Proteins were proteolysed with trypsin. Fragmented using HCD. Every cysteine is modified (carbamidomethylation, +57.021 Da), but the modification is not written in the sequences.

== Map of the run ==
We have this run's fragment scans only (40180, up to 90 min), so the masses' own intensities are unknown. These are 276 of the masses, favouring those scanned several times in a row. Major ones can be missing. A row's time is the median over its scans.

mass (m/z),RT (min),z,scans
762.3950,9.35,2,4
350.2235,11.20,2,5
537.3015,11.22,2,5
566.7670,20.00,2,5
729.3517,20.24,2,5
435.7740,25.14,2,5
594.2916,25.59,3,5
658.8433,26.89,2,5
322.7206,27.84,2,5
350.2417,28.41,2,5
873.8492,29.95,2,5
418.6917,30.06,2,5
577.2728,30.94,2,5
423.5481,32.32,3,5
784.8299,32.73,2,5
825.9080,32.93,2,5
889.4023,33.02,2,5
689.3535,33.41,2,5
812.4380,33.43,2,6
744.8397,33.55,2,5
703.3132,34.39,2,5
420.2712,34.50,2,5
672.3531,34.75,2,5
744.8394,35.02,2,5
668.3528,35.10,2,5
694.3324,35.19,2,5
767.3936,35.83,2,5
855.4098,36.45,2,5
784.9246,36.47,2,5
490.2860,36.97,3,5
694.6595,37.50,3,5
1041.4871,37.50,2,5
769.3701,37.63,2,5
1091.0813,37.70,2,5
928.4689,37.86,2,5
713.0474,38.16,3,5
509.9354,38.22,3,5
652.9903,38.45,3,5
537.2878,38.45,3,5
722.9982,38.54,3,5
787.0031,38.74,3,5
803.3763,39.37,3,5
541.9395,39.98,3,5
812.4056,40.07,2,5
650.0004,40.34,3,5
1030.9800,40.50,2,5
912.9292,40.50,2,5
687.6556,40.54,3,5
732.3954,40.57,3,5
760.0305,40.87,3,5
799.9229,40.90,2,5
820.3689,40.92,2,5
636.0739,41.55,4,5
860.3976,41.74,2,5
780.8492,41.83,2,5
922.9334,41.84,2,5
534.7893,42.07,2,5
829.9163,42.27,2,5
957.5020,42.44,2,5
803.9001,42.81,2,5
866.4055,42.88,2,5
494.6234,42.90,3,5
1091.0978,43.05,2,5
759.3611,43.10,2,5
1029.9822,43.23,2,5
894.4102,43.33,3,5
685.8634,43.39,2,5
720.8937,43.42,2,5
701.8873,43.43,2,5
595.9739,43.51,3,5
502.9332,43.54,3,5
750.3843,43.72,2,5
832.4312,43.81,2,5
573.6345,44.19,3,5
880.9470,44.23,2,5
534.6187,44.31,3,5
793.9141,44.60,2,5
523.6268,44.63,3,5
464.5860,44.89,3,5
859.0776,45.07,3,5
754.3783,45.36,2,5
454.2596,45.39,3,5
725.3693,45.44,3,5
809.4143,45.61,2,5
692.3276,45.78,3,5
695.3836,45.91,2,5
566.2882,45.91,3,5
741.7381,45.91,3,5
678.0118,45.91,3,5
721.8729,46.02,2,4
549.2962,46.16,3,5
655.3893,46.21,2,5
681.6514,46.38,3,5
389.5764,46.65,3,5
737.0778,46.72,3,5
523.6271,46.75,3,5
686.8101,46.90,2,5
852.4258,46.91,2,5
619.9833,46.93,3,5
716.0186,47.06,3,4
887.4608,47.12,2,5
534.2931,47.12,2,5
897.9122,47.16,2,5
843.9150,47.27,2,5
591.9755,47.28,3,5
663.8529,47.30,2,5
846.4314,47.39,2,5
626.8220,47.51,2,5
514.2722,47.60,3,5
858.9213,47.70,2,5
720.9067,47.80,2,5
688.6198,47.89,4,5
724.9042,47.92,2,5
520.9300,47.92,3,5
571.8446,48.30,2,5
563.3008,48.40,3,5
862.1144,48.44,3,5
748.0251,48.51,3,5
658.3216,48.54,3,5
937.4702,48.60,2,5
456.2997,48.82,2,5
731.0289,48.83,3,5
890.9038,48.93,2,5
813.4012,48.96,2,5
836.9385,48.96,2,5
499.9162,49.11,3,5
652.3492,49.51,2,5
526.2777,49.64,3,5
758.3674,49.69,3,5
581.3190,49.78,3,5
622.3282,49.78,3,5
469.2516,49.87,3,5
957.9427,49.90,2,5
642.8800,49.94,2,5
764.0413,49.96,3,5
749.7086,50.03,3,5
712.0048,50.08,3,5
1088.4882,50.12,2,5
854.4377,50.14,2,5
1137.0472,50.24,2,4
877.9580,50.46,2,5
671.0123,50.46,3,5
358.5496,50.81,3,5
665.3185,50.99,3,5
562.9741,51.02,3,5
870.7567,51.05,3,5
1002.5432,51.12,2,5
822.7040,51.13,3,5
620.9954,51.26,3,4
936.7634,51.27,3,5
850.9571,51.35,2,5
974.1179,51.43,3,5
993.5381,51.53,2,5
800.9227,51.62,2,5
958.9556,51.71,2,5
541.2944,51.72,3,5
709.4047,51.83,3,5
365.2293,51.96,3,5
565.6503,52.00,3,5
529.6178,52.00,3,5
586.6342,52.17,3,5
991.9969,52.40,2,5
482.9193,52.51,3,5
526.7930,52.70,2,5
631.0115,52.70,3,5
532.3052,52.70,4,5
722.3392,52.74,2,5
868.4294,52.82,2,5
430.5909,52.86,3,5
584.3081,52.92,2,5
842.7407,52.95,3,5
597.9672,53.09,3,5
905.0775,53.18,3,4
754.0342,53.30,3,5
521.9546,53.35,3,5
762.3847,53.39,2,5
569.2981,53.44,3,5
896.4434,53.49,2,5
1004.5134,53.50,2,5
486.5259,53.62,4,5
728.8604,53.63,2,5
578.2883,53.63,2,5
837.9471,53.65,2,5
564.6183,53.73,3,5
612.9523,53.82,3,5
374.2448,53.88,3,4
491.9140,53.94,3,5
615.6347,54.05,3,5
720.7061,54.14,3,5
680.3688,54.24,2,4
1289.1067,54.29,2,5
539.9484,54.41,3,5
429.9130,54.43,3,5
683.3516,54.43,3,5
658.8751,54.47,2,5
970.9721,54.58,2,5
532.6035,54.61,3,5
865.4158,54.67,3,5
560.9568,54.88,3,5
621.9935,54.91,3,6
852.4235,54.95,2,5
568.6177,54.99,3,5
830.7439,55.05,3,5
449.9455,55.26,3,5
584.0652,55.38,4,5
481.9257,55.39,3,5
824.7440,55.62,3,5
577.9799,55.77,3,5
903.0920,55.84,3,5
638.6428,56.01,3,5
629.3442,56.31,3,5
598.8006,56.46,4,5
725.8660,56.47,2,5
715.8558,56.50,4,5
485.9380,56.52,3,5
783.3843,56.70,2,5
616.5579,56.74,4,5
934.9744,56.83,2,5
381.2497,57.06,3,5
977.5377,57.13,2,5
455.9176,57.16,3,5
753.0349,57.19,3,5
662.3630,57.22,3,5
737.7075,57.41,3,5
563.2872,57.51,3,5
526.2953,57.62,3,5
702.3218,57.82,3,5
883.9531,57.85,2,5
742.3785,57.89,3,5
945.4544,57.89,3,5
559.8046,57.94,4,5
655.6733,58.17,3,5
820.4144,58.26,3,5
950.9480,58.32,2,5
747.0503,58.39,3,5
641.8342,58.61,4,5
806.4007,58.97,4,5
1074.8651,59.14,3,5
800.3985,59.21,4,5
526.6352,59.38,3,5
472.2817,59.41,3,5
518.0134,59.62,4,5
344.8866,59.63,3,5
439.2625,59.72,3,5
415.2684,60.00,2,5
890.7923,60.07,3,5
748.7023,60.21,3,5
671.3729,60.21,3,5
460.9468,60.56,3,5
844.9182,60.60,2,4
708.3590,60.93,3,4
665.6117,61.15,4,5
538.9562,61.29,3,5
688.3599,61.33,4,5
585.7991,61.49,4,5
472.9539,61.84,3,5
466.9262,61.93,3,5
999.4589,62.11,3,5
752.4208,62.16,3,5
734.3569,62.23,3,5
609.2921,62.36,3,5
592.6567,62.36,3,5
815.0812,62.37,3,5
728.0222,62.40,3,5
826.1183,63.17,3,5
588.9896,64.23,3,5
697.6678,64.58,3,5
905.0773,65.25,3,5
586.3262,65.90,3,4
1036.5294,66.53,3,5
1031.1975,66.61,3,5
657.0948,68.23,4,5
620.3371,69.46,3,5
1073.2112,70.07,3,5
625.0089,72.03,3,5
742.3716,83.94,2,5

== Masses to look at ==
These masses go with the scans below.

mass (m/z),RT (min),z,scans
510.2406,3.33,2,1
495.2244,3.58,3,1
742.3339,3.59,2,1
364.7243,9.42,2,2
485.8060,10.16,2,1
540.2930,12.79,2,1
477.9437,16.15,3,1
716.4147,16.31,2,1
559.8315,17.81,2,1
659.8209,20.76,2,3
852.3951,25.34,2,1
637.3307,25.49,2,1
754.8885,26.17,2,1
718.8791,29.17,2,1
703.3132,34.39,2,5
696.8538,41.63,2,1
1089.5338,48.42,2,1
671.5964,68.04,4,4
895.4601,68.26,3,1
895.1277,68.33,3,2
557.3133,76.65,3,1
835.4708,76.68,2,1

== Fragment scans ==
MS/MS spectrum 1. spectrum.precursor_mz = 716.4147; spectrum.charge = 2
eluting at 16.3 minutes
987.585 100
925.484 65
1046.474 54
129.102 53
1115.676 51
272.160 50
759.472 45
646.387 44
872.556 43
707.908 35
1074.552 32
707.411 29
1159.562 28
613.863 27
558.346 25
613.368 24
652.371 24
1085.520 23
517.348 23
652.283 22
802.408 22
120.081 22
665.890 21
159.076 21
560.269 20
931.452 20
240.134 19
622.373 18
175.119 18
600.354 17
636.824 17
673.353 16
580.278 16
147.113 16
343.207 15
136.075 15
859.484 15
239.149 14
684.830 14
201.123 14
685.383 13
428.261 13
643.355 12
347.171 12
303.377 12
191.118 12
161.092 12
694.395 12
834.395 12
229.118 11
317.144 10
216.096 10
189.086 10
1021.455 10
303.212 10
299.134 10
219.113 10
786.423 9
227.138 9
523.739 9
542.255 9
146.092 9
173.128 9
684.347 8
Proposed peptide: TSQKDLIETIRK
Match confidence: very strong, 99%
Other contenders: none found
Identified fragments: {"987.585": "y8", "129.102": "y1-H2O", "1115.676": "y9", "759.472": "y6", "646.387": "y5", "872.556": "y7", "707.908": "prec-NH3^2", "707.411": "prec-H2O^2", "613.863": "y10-NH3^2", "558.346": "y9^2", "613.368": "y10-H2O^2", "517.348": "y4", "665.890": "y11^2", "560.269": "b5", "622.373": "y10^2", "673.353": "b6", "147.113": "y1", "201.123": "internal-DL-CO", "428.261": "y7-NH3^2", "643.355": "b11^2", "161.092": "a2", "229.118": "internal-DL", "317.144": "b3", "216.096": "internal-SQ", "189.086": "b2", "303.212": "y2", "299.134": "b3-H2O", "786.423": "b7", "542.255": "b5-H2O"}

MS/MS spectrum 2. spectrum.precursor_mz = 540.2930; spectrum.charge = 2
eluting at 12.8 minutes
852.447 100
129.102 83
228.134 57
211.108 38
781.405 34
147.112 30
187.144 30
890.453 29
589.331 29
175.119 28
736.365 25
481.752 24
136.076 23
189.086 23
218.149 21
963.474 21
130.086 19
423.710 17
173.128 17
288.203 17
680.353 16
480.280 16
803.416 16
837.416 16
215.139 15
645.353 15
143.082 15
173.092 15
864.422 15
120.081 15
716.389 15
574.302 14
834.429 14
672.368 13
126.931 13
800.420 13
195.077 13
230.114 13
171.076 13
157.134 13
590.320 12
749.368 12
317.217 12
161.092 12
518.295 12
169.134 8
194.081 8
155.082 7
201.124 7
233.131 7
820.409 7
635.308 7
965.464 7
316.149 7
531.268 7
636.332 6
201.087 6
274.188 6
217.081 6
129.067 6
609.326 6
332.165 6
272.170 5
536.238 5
Proposed peptide: VQATAEYVAK
Match confidence: very strong, 99%
Other contenders: none found
Identified fragments: {"852.447": "y8", "129.102": "y1-H2O", "228.134": "b2", "211.108": "b2-NH3", "781.405": "y7", "147.112": "y1", "481.752": "y9-H2O^2", "136.076": "imm Y", "218.149": "y2", "963.474": "y9-NH3", "130.086": "y1-NH3", "680.353": "y6", "480.280": "y4", "834.429": "y8-H2O", "317.217": "y3", "201.124": "y2-NH3", "609.326": "y5"}

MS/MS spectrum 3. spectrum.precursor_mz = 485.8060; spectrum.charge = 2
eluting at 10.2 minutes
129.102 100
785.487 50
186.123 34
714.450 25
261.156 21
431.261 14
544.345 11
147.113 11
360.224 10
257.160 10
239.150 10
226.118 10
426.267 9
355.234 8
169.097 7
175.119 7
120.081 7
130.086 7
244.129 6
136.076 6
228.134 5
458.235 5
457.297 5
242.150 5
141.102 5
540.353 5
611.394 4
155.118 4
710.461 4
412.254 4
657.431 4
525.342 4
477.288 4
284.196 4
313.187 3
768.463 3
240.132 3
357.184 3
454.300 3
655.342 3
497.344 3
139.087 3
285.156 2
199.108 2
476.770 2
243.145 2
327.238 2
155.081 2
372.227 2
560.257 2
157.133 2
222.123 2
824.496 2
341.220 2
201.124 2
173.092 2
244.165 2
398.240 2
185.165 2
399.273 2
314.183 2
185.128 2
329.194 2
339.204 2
Proposed peptide: GKAGLIAVNK
Match confidence: very strong, 99%
Other contenders: none found
Identified fragments: {"129.102": "y1-H2O", "785.487": "y8", "186.123": "b2", "714.450": "y7", "261.156": "y2", "431.261": "y4", "544.345": "y5", "147.113": "y1", "360.224": "y3", "257.160": "b3", "239.150": "b3-H2O", "355.234": "internal-AGLI", "169.097": "b2-NH3", "130.086": "y1-NH3", "244.129": "y2-NH3", "457.297": "y9^2", "242.150": "internal-AGL", "540.353": "b6", "710.461": "b8", "657.431": "y6", "477.288": "prec-NH3^2", "284.196": "internal-GLI", "768.463": "y8-NH3", "240.132": "b3-NH3", "285.156": "internal-AVN", "243.145": "y2-H2O", "157.133": "internal-IA-CO", "824.496": "b9", "398.240": "internal-IAVN", "314.183": "b4", "185.128": "internal-IA"}

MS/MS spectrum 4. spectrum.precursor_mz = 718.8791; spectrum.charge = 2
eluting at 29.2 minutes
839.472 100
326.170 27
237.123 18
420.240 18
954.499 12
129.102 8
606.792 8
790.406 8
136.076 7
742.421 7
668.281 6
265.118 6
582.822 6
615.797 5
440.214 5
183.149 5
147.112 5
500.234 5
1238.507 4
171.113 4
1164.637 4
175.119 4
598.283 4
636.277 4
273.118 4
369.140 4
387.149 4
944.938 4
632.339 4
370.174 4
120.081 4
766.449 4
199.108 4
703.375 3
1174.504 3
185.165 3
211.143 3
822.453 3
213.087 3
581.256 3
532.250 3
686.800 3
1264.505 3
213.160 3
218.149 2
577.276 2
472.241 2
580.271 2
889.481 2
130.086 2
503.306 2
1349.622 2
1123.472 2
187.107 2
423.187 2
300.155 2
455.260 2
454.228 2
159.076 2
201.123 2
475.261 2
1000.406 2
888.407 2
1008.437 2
Proposed peptide: ASNPLDPPAVTQAR
Match confidence: very strong, 99%
Other contenders: none found
Identified fragments: {"839.472": "y8", "326.170": "internal-PLD", "420.240": "y8^2", "954.499": "y9", "742.421": "y7", "582.822": "y11^2", "440.214": "internal-NPLD", "183.149": "internal-PL-CO", "171.113": "internal-AV", "1164.637": "y11", "175.119": "y1", "598.283": "b6", "273.118": "b3", "370.174": "b4", "211.143": "internal-PL", "822.453": "y8-NH3", "213.087": "internal-DP", "581.256": "b6-NH3", "580.271": "b6-H2O", "159.076": "b2", "201.123": "internal-VT", "475.261": "y4"}

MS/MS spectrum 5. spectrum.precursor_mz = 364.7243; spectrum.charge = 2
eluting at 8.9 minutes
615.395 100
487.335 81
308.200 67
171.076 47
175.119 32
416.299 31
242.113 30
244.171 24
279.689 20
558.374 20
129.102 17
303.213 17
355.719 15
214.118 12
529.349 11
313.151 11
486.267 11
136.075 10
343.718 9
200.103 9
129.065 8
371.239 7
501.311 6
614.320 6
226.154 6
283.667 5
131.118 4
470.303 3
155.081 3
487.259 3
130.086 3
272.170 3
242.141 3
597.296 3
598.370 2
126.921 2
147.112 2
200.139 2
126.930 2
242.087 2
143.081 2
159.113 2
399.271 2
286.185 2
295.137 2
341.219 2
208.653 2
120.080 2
Proposed peptide: [Acetyl]-AGAALKR
Match confidence: very strong, 99%
Other contenders: none found
Identified fragments: {"615.395": "y6", "487.335": "y4", "308.200": "y6^2", "171.076": "b2", "175.119": "y1", "416.299": "y3", "242.113": "b3", "244.171": "y4^2", "279.689": "y5^2", "558.374": "y5", "303.213": "y2", "355.719": "prec-H2O^2", "214.118": "a3", "313.151": "b4", "200.103": "internal-GAA", "129.065": "internal-GA", "470.303": "y4-NH3", "598.370": "y6-NH3", "143.081": "a2", "399.271": "y3-NH3", "286.185": "y2-NH3", "295.137": "b4-H2O"}

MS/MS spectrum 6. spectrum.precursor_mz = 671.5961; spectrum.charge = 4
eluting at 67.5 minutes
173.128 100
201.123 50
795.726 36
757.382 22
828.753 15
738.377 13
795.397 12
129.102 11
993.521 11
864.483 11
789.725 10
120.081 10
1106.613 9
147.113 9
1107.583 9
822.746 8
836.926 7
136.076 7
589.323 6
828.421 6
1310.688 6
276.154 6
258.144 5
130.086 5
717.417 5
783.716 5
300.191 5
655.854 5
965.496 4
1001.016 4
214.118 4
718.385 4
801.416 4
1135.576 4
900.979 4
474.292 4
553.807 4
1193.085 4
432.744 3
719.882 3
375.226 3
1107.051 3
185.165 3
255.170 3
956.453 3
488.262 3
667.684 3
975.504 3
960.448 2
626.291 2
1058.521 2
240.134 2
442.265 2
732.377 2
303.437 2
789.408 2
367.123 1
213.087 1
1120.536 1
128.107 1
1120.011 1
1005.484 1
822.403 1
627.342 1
Proposed peptide: SLVNGPDAEKAYQGFLEFKDVVEK
Match confidence: very strong, 99%
Other contenders: none found
Identified fragments: {"173.128": "a2", "201.123": "b2", "757.382": "y20^3", "828.753": "y22^3+i", "738.377": "y19^3", "795.397": "y21^3", "129.102": "y1-H2O", "993.521": "y8", "864.483": "y7", "120.081": "imm F", "1106.613": "y9", "147.113": "y1", "836.926": "y14^2", "136.076": "imm Y", "589.323": "y5", "828.421": "y22^3", "1310.688": "y11", "276.154": "y2", "258.144": "y2-H2O", "130.086": "y1-NH3", "717.417": "y6", "300.191": "b3", "655.854": "y11^2", "965.496": "y16^2", "1001.016": "y17^2", "214.118": "internal-VN", "801.416": "y13^2", "1135.576": "y20^2", "900.979": "y15^2", "474.292": "y4", "553.807": "y9^2", "432.744": "y7^2", "719.882": "y12^2", "375.226": "y3", "1107.051": "y19^2", "488.262": "y8-H2O^2", "667.684": "y17^3", "975.504": "y8-H2O", "1058.521": "y18^2", "442.265": "internal-KDVV", "213.087": "internal-PD", "627.342": "y10^2"}

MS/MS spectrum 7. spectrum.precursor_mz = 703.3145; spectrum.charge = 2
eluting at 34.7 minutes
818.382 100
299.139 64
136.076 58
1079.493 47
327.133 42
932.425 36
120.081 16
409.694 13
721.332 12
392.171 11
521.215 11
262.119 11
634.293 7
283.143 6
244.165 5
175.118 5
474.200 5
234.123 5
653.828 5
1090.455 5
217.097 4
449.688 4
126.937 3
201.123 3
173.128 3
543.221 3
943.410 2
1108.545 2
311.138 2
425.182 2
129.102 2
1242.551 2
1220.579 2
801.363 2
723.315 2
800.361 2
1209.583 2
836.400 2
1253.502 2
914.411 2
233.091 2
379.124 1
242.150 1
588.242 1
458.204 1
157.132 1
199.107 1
Proposed peptide: unassigned

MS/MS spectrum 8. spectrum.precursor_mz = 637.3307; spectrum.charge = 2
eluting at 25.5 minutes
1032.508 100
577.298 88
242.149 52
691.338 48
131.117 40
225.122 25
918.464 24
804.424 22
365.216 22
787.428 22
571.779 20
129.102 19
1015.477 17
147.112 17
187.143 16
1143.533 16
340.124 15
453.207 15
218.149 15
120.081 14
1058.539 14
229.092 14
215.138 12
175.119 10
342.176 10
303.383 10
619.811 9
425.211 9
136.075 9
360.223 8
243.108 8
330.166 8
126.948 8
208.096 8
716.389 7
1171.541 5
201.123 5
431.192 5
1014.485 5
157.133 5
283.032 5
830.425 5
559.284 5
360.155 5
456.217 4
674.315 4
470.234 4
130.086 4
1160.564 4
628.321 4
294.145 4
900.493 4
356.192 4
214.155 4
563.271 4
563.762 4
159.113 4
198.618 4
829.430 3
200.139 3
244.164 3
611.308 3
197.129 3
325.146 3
Proposed peptide: IQNNLNPDFAK
Match confidence: very strong, 99%
Other contenders: none found
Identified fragments: {"1032.508": "y9", "577.298": "y5", "242.149": "b2", "691.338": "y6", "225.122": "b2-NH3", "918.464": "y8", "804.424": "y7", "365.216": "y3", "571.779": "y10-H2O^2", "129.102": "y1-H2O", "1015.477": "y9-NH3", "147.112": "y1", "1143.533": "y10-NH3", "453.207": "b4-NH3", "218.149": "y2", "120.081": "imm F", "229.092": "internal-NN", "342.176": "internal-NNL", "243.108": "internal-QN", "201.123": "y2-NH3", "431.192": "internal-PDFA", "559.284": "y5-H2O", "360.155": "internal-PDF", "456.217": "internal-NNLN", "674.315": "y6-NH3", "470.234": "b4", "130.086": "y1-NH3", "1160.564": "y10", "628.321": "prec-H2O^2", "356.192": "b3", "214.155": "a2", "200.139": "y2-H2O"}

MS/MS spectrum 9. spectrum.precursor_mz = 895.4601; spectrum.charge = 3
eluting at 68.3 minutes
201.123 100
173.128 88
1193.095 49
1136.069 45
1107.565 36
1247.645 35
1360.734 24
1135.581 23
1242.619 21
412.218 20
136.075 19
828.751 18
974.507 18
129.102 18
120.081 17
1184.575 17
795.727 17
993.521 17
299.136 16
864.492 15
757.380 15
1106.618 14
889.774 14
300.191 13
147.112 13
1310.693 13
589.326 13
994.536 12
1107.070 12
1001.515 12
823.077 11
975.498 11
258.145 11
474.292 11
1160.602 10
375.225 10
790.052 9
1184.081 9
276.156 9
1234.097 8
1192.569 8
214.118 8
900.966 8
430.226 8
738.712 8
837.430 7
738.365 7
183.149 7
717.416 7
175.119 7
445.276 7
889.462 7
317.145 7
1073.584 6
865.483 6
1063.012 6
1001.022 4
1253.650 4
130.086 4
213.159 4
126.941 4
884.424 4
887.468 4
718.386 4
Relative to scan 6, this peptide measures about 1.00 Da heavier. Recurring here: that scan's y7, y8, y9, y11, y15^2, y17^2, y19^2 and y20^2. Shifted by that mass, divided by the ion's charge: scan 6's y21^3 to 795.727, y22^3 to 828.751.
Proposed peptide: SLVN[Deamidated]GPDAEKAYQGFLEFKDVVEK
Match confidence: weak, 60%
Other contenders: SLVNGPDAEKAYQ[Deamidated]GFLEFKDVVEK (very weak, 25%)
Identified fragments, taking the likeliest candidate: {"201.123": "b2", "173.128": "a2", "1193.095": "y21^2", "1135.581": "y20^2", "1242.619": "y22^2", "136.075": "imm Y", "828.751": "y22^3", "129.102": "y1-H2O", "120.081": "imm F", "1184.575": "y21-NH3^2", "795.727": "y21^3", "993.521": "y8", "864.492": "y7", "1106.618": "y9", "889.774": "prec-NH3^3", "300.191": "b3", "147.112": "y1", "1310.693": "y11", "589.326": "y5", "1107.070": "y19^2", "975.498": "y8-H2O", "258.145": "y2-H2O", "474.292": "y4", "375.225": "y3", "1184.081": "y21-H2O^2", "276.156": "y2", "1234.097": "y22-NH3^2", "900.966": "y15^2", "717.416": "y6", "889.462": "prec-H2O^3", "1001.022": "y17^2", "130.086": "y1-NH3", "213.159": "internal-LV"}

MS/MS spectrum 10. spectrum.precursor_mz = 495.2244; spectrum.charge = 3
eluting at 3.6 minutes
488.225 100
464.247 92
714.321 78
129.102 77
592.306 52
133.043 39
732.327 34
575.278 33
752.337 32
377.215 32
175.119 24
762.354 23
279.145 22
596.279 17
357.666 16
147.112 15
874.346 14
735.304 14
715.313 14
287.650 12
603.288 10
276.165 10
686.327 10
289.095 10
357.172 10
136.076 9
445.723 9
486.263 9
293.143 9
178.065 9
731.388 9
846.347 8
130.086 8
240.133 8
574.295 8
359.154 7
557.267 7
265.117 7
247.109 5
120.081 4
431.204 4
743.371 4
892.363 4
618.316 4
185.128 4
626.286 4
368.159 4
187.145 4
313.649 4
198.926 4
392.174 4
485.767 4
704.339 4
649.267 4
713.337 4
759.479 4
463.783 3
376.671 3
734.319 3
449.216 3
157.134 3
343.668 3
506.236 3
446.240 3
Proposed peptide: EYRGPECQSTTR
Match confidence: very strong, 99%
Other contenders: none found
Identified fragments: {"488.225": "b4-H2O", "464.247": "y4", "714.321": "b6-H2O", "592.306": "y5", "133.043": "imm C(cam)", "732.327": "b6", "575.278": "y5-NH3", "752.337": "y6", "377.215": "y3", "175.119": "y1", "596.279": "y10^2", "357.666": "b6-H2O^2", "874.346": "b7-H2O", "735.304": "y6-NH3", "287.650": "y5-H2O^2", "603.288": "b5", "276.165": "y2", "289.095": "internal-CQ", "136.076": "imm Y", "293.143": "b5-H2O^2", "574.295": "y5-H2O", "265.117": "a2", "431.204": "b3-H2O", "892.363": "b7", "368.159": "y6-NH3^2", "704.339": "a6", "376.671": "y6^2", "734.319": "y6-H2O", "449.216": "b3", "506.236": "b4", "446.240": "y4-H2O"}

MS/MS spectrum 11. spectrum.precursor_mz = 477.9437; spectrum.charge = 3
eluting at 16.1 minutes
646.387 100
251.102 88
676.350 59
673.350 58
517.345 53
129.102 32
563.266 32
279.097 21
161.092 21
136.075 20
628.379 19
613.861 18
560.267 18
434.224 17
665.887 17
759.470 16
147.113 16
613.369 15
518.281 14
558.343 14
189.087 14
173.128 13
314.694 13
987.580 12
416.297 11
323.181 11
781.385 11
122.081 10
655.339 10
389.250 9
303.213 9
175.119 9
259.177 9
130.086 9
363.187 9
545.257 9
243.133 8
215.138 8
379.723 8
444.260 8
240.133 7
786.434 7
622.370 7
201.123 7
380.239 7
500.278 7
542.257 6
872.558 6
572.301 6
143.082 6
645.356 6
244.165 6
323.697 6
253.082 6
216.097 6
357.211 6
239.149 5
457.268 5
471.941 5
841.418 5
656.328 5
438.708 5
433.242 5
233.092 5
Same neutral mass as scan 1, at another charge and at about the same time. Recurring here: scan 1's y4, y5, y6, y7, y8, y9^2, y10^2 and y11^2.
Proposed peptide: TSQKDLIETIRK
Match confidence: very strong, 99%
Other contenders: none found
Identified fragments: {"646.387": "y5", "673.350": "b6", "517.345": "y4", "129.102": "y1-H2O", "161.092": "a2", "628.379": "y5-H2O", "613.861": "y10-NH3^2", "560.267": "b5", "665.887": "y11^2", "759.470": "y6", "147.113": "y1", "613.369": "y10-H2O^2", "558.343": "y9^2", "189.087": "b2", "314.694": "y5-H2O^2", "987.580": "y8", "416.297": "y3", "655.339": "b6-H2O", "303.213": "y2", "259.177": "y4^2", "130.086": "y1-NH3", "243.133": "internal-IE", "215.138": "internal-TI", "444.260": "y11^3", "786.434": "b7", "622.370": "y10^2", "380.239": "y6^2", "500.278": "internal-ETIR", "542.257": "b5-H2O", "872.558": "y7", "645.356": "a6", "323.697": "y5^2", "216.097": "internal-SQ", "357.211": "internal-KDL", "457.268": "internal-LIET", "471.941": "prec-H2O^3", "656.328": "b6-NH3"}

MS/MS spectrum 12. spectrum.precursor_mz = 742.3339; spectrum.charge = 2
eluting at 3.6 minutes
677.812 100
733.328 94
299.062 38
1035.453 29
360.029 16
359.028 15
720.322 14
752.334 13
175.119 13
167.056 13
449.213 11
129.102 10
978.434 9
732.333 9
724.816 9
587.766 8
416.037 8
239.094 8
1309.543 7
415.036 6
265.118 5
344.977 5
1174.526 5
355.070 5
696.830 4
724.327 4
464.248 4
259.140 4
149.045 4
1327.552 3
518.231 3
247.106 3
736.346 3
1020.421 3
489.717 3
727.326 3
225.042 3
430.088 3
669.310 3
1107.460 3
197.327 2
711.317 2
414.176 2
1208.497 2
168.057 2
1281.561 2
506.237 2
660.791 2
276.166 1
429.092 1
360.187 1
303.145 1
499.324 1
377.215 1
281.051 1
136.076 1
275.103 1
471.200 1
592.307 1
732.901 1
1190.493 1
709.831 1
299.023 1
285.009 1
Same neutral mass as scan 10, in a different charge state and at about the same time. Shared peaks include scan 10's b4, b6, y1, y2, y3, y4, y5 and y6.
Proposed peptide: EYRGPECQSTTR
Match confidence: very strong, 99%
Other contenders: none found
Identified fragments: {"677.812": "y11^2", "733.328": "prec-H2O^2", "1035.453": "y9", "752.334": "y6", "175.119": "y1", "449.213": "b3", "978.434": "y8", "732.333": "b6", "587.766": "y10-NH3^2", "1309.543": "b11", "265.118": "a2", "1174.526": "y10-NH3", "464.248": "y4", "259.140": "y2-NH3", "518.231": "y9^2", "1020.421": "b8", "489.717": "y8^2", "1107.460": "b9", "1208.497": "b10", "1281.561": "a11", "506.237": "b4", "276.166": "y2", "360.187": "y3-NH3", "377.215": "y3", "136.076": "imm Y", "275.103": "b2-H2O", "592.307": "y5", "1190.493": "b10-H2O"}

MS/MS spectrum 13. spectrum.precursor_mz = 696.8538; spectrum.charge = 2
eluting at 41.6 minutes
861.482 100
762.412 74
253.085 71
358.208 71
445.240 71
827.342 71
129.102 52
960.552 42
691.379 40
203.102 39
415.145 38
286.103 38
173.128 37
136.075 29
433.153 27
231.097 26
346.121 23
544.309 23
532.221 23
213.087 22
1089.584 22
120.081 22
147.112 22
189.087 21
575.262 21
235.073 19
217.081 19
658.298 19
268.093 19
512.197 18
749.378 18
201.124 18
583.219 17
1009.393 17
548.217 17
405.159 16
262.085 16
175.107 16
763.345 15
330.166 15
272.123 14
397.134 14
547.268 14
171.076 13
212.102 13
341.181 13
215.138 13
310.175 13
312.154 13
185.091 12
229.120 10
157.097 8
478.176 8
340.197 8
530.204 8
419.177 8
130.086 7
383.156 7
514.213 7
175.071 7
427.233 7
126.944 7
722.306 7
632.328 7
Proposed peptide: DSTEVVAFVSPNK
Match confidence: very strong, 99%
Other contenders: none found
Identified fragments: {"861.482": "y8", "762.412": "y7", "358.208": "y3", "445.240": "y4", "129.102": "y1-H2O", "960.552": "y9", "691.379": "y6", "203.102": "internal-TE-CO", "415.145": "b4-H2O", "286.103": "b3-H2O", "433.153": "b4", "231.097": "internal-TE", "544.309": "y5", "532.221": "b5", "213.087": "internal-TE-H2O", "1089.584": "y10", "120.081": "imm F", "147.112": "y1", "189.087": "internal-ST", "201.124": "internal-EV-CO", "405.159": "a4", "330.166": "internal-TEV", "171.076": "internal-ST-H2O", "212.102": "internal-PN", "341.181": "y3-NH3", "312.154": "internal-TEV-H2O", "185.091": "internal-SP", "229.120": "internal-EV", "157.097": "internal-SP-CO", "340.197": "y3-H2O", "130.086": "y1-NH3", "514.213": "b5-H2O", "175.071": "a2", "427.233": "y4-H2O"}

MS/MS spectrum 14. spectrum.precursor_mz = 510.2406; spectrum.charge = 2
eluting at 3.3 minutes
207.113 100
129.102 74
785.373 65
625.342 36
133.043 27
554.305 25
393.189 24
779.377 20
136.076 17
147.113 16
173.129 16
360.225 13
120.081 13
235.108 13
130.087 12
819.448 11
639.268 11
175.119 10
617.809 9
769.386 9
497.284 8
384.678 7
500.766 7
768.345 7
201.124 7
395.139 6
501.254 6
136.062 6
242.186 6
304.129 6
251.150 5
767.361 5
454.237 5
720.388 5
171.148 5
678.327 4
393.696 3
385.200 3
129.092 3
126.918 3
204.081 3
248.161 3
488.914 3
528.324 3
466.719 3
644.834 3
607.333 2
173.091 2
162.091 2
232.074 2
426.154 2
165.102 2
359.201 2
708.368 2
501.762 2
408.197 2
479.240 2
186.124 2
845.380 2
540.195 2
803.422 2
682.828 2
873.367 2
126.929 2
Proposed peptide: SFCAGHGGVK
Match confidence: very strong, 99%
Other contenders: none found
Identified fragments: {"207.113": "a2", "129.102": "y1-H2O", "785.373": "y8", "625.342": "y7", "133.043": "imm C(cam)", "554.305": "y6", "393.189": "y8^2", "147.113": "y1", "360.225": "y4", "120.081": "imm F", "235.108": "b2", "130.087": "y1-NH3", "497.284": "y5", "384.678": "y8-NH3^2", "768.345": "y8-NH3", "395.139": "b3", "204.081": "internal-CA-CO", "466.719": "y9^2", "232.074": "internal-CA", "426.154": "internal-CAGH", "873.367": "b9"}

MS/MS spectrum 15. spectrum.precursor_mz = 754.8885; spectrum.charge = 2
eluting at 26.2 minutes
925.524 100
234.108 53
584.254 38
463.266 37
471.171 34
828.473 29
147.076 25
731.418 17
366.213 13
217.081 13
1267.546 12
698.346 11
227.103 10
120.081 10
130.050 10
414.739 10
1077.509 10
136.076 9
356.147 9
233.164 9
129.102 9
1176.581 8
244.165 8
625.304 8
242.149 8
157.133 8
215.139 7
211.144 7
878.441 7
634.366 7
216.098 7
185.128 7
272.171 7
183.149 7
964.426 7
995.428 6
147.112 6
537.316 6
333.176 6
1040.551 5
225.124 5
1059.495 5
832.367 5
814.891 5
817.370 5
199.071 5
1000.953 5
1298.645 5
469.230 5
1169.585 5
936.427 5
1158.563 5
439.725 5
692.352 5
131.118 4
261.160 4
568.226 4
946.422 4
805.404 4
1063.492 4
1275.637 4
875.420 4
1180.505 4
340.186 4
Proposed peptide: IPEEDPPPPPPAPR
Match confidence: very strong, 99%
Other contenders: none found
Identified fragments: {"925.524": "y9", "584.254": "b5", "463.266": "y9^2", "471.171": "internal-PEED", "828.473": "y8", "731.418": "y7", "366.213": "y7^2", "698.346": "y13^2", "227.103": "internal-PE", "414.739": "y8^2", "356.147": "internal-PEE", "211.144": "b2", "634.366": "y6", "272.171": "y2", "183.149": "a2", "537.316": "y5", "1040.551": "y10", "1298.645": "y12", "469.230": "b4", "1169.585": "y11", "568.226": "internal-PEEDP", "875.420": "b8", "340.186": "b3"}

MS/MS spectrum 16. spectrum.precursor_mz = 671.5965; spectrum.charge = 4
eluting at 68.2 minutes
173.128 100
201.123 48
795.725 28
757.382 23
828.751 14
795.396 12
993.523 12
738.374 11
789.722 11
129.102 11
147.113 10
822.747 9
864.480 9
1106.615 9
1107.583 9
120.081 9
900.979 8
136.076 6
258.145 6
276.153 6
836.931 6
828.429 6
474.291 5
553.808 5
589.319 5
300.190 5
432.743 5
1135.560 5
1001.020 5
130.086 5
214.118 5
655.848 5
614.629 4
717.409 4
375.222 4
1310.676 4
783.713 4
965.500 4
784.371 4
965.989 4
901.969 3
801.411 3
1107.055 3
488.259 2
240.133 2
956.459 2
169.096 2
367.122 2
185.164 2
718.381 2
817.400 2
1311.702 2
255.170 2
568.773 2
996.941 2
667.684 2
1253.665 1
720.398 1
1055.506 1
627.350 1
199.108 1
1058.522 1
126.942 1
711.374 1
Same precursor as scan 6. Recurring here: that scan's y17^3, y18^2, y19^2, y19^3, y20^2, y20^3, y21^3 and y22^3.
Proposed peptide: SLVNGPDAEKAYQGFLEFKDVVEK
Match confidence: very strong, 99%
Other contenders: none found
Identified fragments: {"173.128": "a2", "201.123": "b2", "795.725": "y21^3+i", "757.382": "y20^3", "795.396": "y21^3", "993.523": "y8", "738.374": "y19^3", "129.102": "y1-H2O", "147.113": "y1", "864.480": "y7", "1106.615": "y9", "120.081": "imm F", "900.979": "y15^2", "136.076": "imm Y", "258.145": "y2-H2O", "276.153": "y2", "836.931": "y14^2", "828.429": "y22^3", "474.291": "y4", "553.808": "y9^2", "589.319": "y5", "300.190": "b3", "432.743": "y7^2", "1135.560": "y20^2", "1001.020": "y17^2", "130.086": "y1-NH3", "214.118": "internal-VN", "655.848": "y11^2", "717.409": "y6", "375.222": "y3", "965.500": "y16^2", "801.411": "y13^2", "1107.055": "y19^2", "488.259": "y8-H2O^2", "667.684": "y17^3", "1253.665": "y10", "627.350": "y10^2", "1058.522": "y18^2", "711.374": "y12-NH3^2"}

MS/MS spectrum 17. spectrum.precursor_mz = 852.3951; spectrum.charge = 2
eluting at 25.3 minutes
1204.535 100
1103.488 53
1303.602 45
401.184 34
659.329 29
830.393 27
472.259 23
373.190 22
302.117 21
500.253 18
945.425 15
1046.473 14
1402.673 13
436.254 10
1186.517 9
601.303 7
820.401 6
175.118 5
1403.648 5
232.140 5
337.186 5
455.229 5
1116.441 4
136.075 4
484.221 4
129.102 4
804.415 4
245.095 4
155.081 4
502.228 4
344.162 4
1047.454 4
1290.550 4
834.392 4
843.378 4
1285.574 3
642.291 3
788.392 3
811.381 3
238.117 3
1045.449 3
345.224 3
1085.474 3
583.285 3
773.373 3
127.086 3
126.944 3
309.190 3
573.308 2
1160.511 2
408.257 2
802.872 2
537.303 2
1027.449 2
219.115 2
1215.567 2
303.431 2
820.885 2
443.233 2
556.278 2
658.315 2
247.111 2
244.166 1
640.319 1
Proposed peptide: GPM[Oxidation]VVTGTDGNPGCLGR
Match confidence: very strong, 99%
Other contenders: none found
Identified fragments: {"1204.535": "y12", "1103.488": "y11", "1303.602": "y13", "401.184": "b4", "659.329": "y6", "830.393": "y8", "472.259": "a5", "373.190": "a4", "302.117": "b3", "500.253": "b5", "945.425": "y9", "1046.473": "y10", "1402.673": "y14", "436.254": "b5-CH4SO", "1186.517": "y12-H2O", "601.303": "b6", "820.401": "prec-CH4SO^2", "175.118": "y1", "232.140": "y2", "337.186": "b4-CH4SO", "245.095": "internal-PM[Oxidation]", "155.081": "b2", "344.162": "internal-PM[Oxidation]V", "238.117": "b3-CH4SO", "345.224": "y3", "1085.474": "y11-H2O", "583.285": "b6-H2O", "773.373": "y7", "127.086": "a2", "573.308": "a6", "537.303": "b6-CH4SO", "1027.449": "b11-H2O", "219.115": "internal-M[Oxidation]V-CO", "443.233": "internal-PM[Oxidation]VV", "658.315": "b7", "247.111": "internal-M[Oxidation]V"}

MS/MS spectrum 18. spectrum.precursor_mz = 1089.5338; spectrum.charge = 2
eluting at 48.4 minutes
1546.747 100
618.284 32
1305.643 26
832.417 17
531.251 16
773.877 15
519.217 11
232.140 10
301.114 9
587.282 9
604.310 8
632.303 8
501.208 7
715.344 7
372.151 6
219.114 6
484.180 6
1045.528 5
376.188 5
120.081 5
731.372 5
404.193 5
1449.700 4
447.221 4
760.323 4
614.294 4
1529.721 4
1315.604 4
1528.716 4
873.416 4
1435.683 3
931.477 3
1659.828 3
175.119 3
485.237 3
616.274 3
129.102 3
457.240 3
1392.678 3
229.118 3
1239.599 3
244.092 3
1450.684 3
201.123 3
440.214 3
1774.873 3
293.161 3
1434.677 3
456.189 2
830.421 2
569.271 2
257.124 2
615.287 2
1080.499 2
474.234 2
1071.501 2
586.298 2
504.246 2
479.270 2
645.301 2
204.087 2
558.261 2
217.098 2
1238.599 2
Proposed peptide: FAGQDIPGSPYNVTISPSDGR
Match confidence: strong, 90%
Other contenders: none found
Identified fragments: {"1546.747": "y15", "618.284": "y6", "1305.643": "y12", "832.417": "y8", "531.251": "y5", "773.877": "y15^2", "519.217": "b5", "232.140": "y2", "301.114": "internal-GQD", "604.310": "a6", "632.303": "b6", "501.208": "b5-H2O", "372.151": "internal-AGQD", "219.114": "b2", "1045.528": "y10", "120.081": "imm F", "731.372": "y7", "404.193": "b4", "1449.700": "y14", "614.294": "b6-H2O", "1529.721": "y15-NH3", "873.416": "b9", "931.477": "y9", "1659.828": "y16", "175.119": "y1", "616.274": "internal-PGSPYN", "1392.678": "y13", "229.118": "internal-DI", "244.092": "internal-QD", "201.123": "internal-VT", "1774.873": "y17", "830.421": "y16^2", "257.124": "internal-AGQ", "474.234": "internal-PYNV"}

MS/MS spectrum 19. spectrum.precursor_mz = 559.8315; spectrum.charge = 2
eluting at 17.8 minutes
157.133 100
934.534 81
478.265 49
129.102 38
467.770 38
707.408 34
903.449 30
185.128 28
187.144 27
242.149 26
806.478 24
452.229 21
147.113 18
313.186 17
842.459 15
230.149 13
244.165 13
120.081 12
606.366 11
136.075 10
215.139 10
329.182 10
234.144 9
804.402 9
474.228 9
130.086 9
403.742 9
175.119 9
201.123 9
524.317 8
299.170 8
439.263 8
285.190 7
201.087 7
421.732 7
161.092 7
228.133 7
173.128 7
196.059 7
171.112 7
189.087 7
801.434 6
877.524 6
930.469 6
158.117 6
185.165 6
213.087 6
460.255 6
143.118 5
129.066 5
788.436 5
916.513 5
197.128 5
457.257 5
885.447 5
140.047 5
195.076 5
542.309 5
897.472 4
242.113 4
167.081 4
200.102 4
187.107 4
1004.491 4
Proposed peptide: AIGAVTKPFSK
Match confidence: very strong, 99%
Other contenders: none found
Identified fragments: {"157.133": "a2", "934.534": "y9", "478.265": "y4", "129.102": "y1-H2O", "467.770": "y9^2", "707.408": "y6", "185.128": "b2", "242.149": "b3", "806.478": "y7", "147.113": "y1", "313.186": "b4", "230.149": "internal-TK", "120.081": "imm F", "606.366": "y5", "329.182": "internal-GAVT", "234.144": "y2", "130.086": "y1-NH3", "403.742": "y7^2", "201.123": "internal-VT", "524.317": "y10^2", "439.263": "y8^2", "285.190": "a4", "228.133": "internal-GAV", "173.128": "internal-VT-CO", "171.112": "internal-IG", "877.524": "y8", "460.255": "y4-H2O", "143.118": "internal-IG-CO", "129.066": "internal-GA", "916.513": "y9-H2O"}

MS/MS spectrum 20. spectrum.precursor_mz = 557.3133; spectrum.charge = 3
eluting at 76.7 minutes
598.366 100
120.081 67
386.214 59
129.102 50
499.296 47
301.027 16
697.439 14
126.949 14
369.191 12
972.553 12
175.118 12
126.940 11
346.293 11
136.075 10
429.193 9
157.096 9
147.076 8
Proposed peptide: GVIDDVVAGFVVLPNR
Match confidence: strong, 90%
Other contenders: none found
Identified fragments: {"598.366": "y5", "120.081": "imm F", "386.214": "y3", "129.102": "a2", "499.296": "y4", "697.439": "y6", "369.191": "y3-NH3", "972.553": "y9", "175.118": "y1", "429.193": "internal-DDVV", "157.096": "b2"}

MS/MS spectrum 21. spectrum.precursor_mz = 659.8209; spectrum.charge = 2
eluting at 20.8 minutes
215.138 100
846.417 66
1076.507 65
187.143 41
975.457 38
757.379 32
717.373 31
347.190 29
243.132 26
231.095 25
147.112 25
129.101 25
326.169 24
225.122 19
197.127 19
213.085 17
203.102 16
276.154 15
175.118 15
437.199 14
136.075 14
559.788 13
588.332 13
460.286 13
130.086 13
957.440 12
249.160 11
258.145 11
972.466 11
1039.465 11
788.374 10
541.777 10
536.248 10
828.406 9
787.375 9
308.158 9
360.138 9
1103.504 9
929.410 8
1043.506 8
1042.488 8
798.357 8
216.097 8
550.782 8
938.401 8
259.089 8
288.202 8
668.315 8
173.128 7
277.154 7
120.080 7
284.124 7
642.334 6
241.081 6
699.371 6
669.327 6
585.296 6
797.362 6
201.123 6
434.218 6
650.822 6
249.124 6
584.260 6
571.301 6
Proposed peptide: ELTEEEQLAEK
Match confidence: very strong, 99%
Other contenders: none found
Identified fragments: {"215.138": "a2", "846.417": "y7", "1076.507": "y9", "975.457": "y8", "717.373": "y6", "347.190": "y3", "243.132": "b2", "231.095": "internal-TE", "147.112": "y1", "129.101": "y1-H2O", "326.169": "b3-H2O", "225.122": "b2-H2O", "213.085": "internal-TE-H2O", "203.102": "internal-TE-CO", "276.154": "y2", "588.332": "y5", "130.086": "y1-NH3", "957.440": "y8-H2O", "258.145": "y2-H2O", "828.406": "y7-H2O", "360.138": "internal-TEE", "259.089": "internal-EE", "241.081": "internal-EE-H2O", "699.371": "y6-H2O", "571.301": "y5-NH3"}

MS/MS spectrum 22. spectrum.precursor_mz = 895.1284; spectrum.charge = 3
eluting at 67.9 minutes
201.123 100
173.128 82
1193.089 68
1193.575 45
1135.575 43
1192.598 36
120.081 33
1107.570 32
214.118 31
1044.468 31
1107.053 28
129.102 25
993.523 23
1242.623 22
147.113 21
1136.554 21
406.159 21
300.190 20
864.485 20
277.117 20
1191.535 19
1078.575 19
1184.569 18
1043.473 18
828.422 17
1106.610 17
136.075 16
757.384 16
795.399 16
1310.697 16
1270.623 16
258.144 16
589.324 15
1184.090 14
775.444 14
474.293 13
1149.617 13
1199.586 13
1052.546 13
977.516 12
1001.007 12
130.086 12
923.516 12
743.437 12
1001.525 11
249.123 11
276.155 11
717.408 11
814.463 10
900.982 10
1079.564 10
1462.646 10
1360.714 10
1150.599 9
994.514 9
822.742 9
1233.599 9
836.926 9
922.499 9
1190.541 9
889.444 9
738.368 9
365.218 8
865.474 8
Same neutral mass as scan 16, in a different charge state and at about the same time. Recurring here: that scan's y8, y9, y14^2, y15^2, y17^2, y19^2, y20^2 and y21^3.
Proposed peptide: SLVNGPDAEKAYQGFLEFKDVVEK
Match confidence: very strong, 99%
Other contenders: none found
Identified fragments: {"201.123": "b2", "173.128": "a2", "1135.575": "y20^2", "1192.598": "y21^2", "120.081": "imm F", "214.118": "internal-VN", "1107.053": "y19^2", "129.102": "y1-H2O", "993.523": "y8", "147.113": "y1", "300.190": "b3", "864.485": "y7", "277.117": "internal-EF", "828.422": "y14-NH3^2", "1106.610": "y9", "136.075": "imm Y", "795.399": "y21^3", "1310.697": "y11", "258.144": "y2-H2O", "589.324": "y5", "1184.090": "y21-NH3^2", "474.293": "y4", "1001.007": "y17^2", "130.086": "y1-NH3", "249.123": "internal-EF-CO", "276.155": "y2", "717.408": "y6", "900.982": "y15^2", "1233.599": "y22-NH3^2", "836.926": "y14^2", "889.444": "prec-NH3^3"}

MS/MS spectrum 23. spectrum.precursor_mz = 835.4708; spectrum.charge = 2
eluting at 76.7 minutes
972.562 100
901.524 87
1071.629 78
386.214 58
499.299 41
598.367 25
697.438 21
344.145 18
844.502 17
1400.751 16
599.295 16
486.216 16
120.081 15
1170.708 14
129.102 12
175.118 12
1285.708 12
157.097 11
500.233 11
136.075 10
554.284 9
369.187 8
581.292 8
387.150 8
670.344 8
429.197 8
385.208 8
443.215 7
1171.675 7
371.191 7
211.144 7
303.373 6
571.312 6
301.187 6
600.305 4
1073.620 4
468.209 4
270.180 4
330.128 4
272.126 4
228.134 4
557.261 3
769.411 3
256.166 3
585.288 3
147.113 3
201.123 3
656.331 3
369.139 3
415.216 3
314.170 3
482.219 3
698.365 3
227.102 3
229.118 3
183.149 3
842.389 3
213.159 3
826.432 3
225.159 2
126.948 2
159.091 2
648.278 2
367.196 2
Same neutral mass as scan 20, in a different charge state and at about the same time. The peaks in common include scan 20's b2, y1, y3, y4, y5, y6 and y9.
Proposed peptide: GVIDDVVAGFVVLPNR
Match confidence: very strong, 99%
Other contenders: none found
Identified fragments: {"972.562": "y9", "901.524": "y8", "1071.629": "y10", "386.214": "y3", "499.299": "y4", "598.367": "y5", "697.438": "y6", "344.145": "internal-IDD", "844.502": "y7", "1400.751": "y13", "120.081": "imm F", "1170.708": "y11", "129.102": "a2", "175.118": "y1", "157.097": "b2", "500.233": "b5", "369.187": "y3-NH3", "581.292": "b6-H2O", "429.197": "internal-DDVV", "385.208": "b4", "443.215": "internal-VIDD", "211.144": "internal-LP", "270.180": "b3", "330.128": "internal-DDV", "228.134": "internal-VAG", "769.411": "b8", "201.123": "internal-ID-CO", "314.170": "internal-DVV", "482.219": "b5-H2O", "698.365": "b7", "229.118": "internal-ID", "183.149": "internal-LP-CO", "213.159": "internal-VI", "826.432": "b9", "367.196": "b4-H2O"}

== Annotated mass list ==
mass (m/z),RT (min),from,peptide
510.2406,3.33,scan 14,SFCAGHGGVK
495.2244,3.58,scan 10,EYRGPECQSTTR
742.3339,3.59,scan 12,EYRGPECQSTTR
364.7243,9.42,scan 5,[Acetyl]-AGAALKR
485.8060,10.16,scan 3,GKAGLIAVNK
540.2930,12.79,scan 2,VQATAEYVAK
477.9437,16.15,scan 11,TSQKDLIETIRK
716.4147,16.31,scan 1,TSQKDLIETIRK
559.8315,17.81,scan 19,AIGAVTKPFSK
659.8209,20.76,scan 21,ELTEEEQLAEK
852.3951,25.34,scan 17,GPM[Oxidation]VVTGTDGNPGCLGR
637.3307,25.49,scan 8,IQNNLNPDFAK
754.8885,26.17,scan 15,IPEEDPPPPPPAPR
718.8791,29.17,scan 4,ASNPLDPPAVTQAR
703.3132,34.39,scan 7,unlabelled
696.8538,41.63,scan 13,DSTEVVAFVSPNK
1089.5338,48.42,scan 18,FAGQDIPGSPYNVTISPSDGR
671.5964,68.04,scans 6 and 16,SLVNGPDAEKAYQGFLEFKDVVEK
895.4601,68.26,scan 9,SLVN[Deamidated]GPDAEKAYQGFLEFKDVVEK (uncertain)
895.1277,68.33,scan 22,SLVNGPDAEKAYQGFLEFKDVVEK
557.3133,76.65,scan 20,GVIDDVVAGFVVLPNR
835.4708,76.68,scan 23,GVIDDVVAGFVVLPNR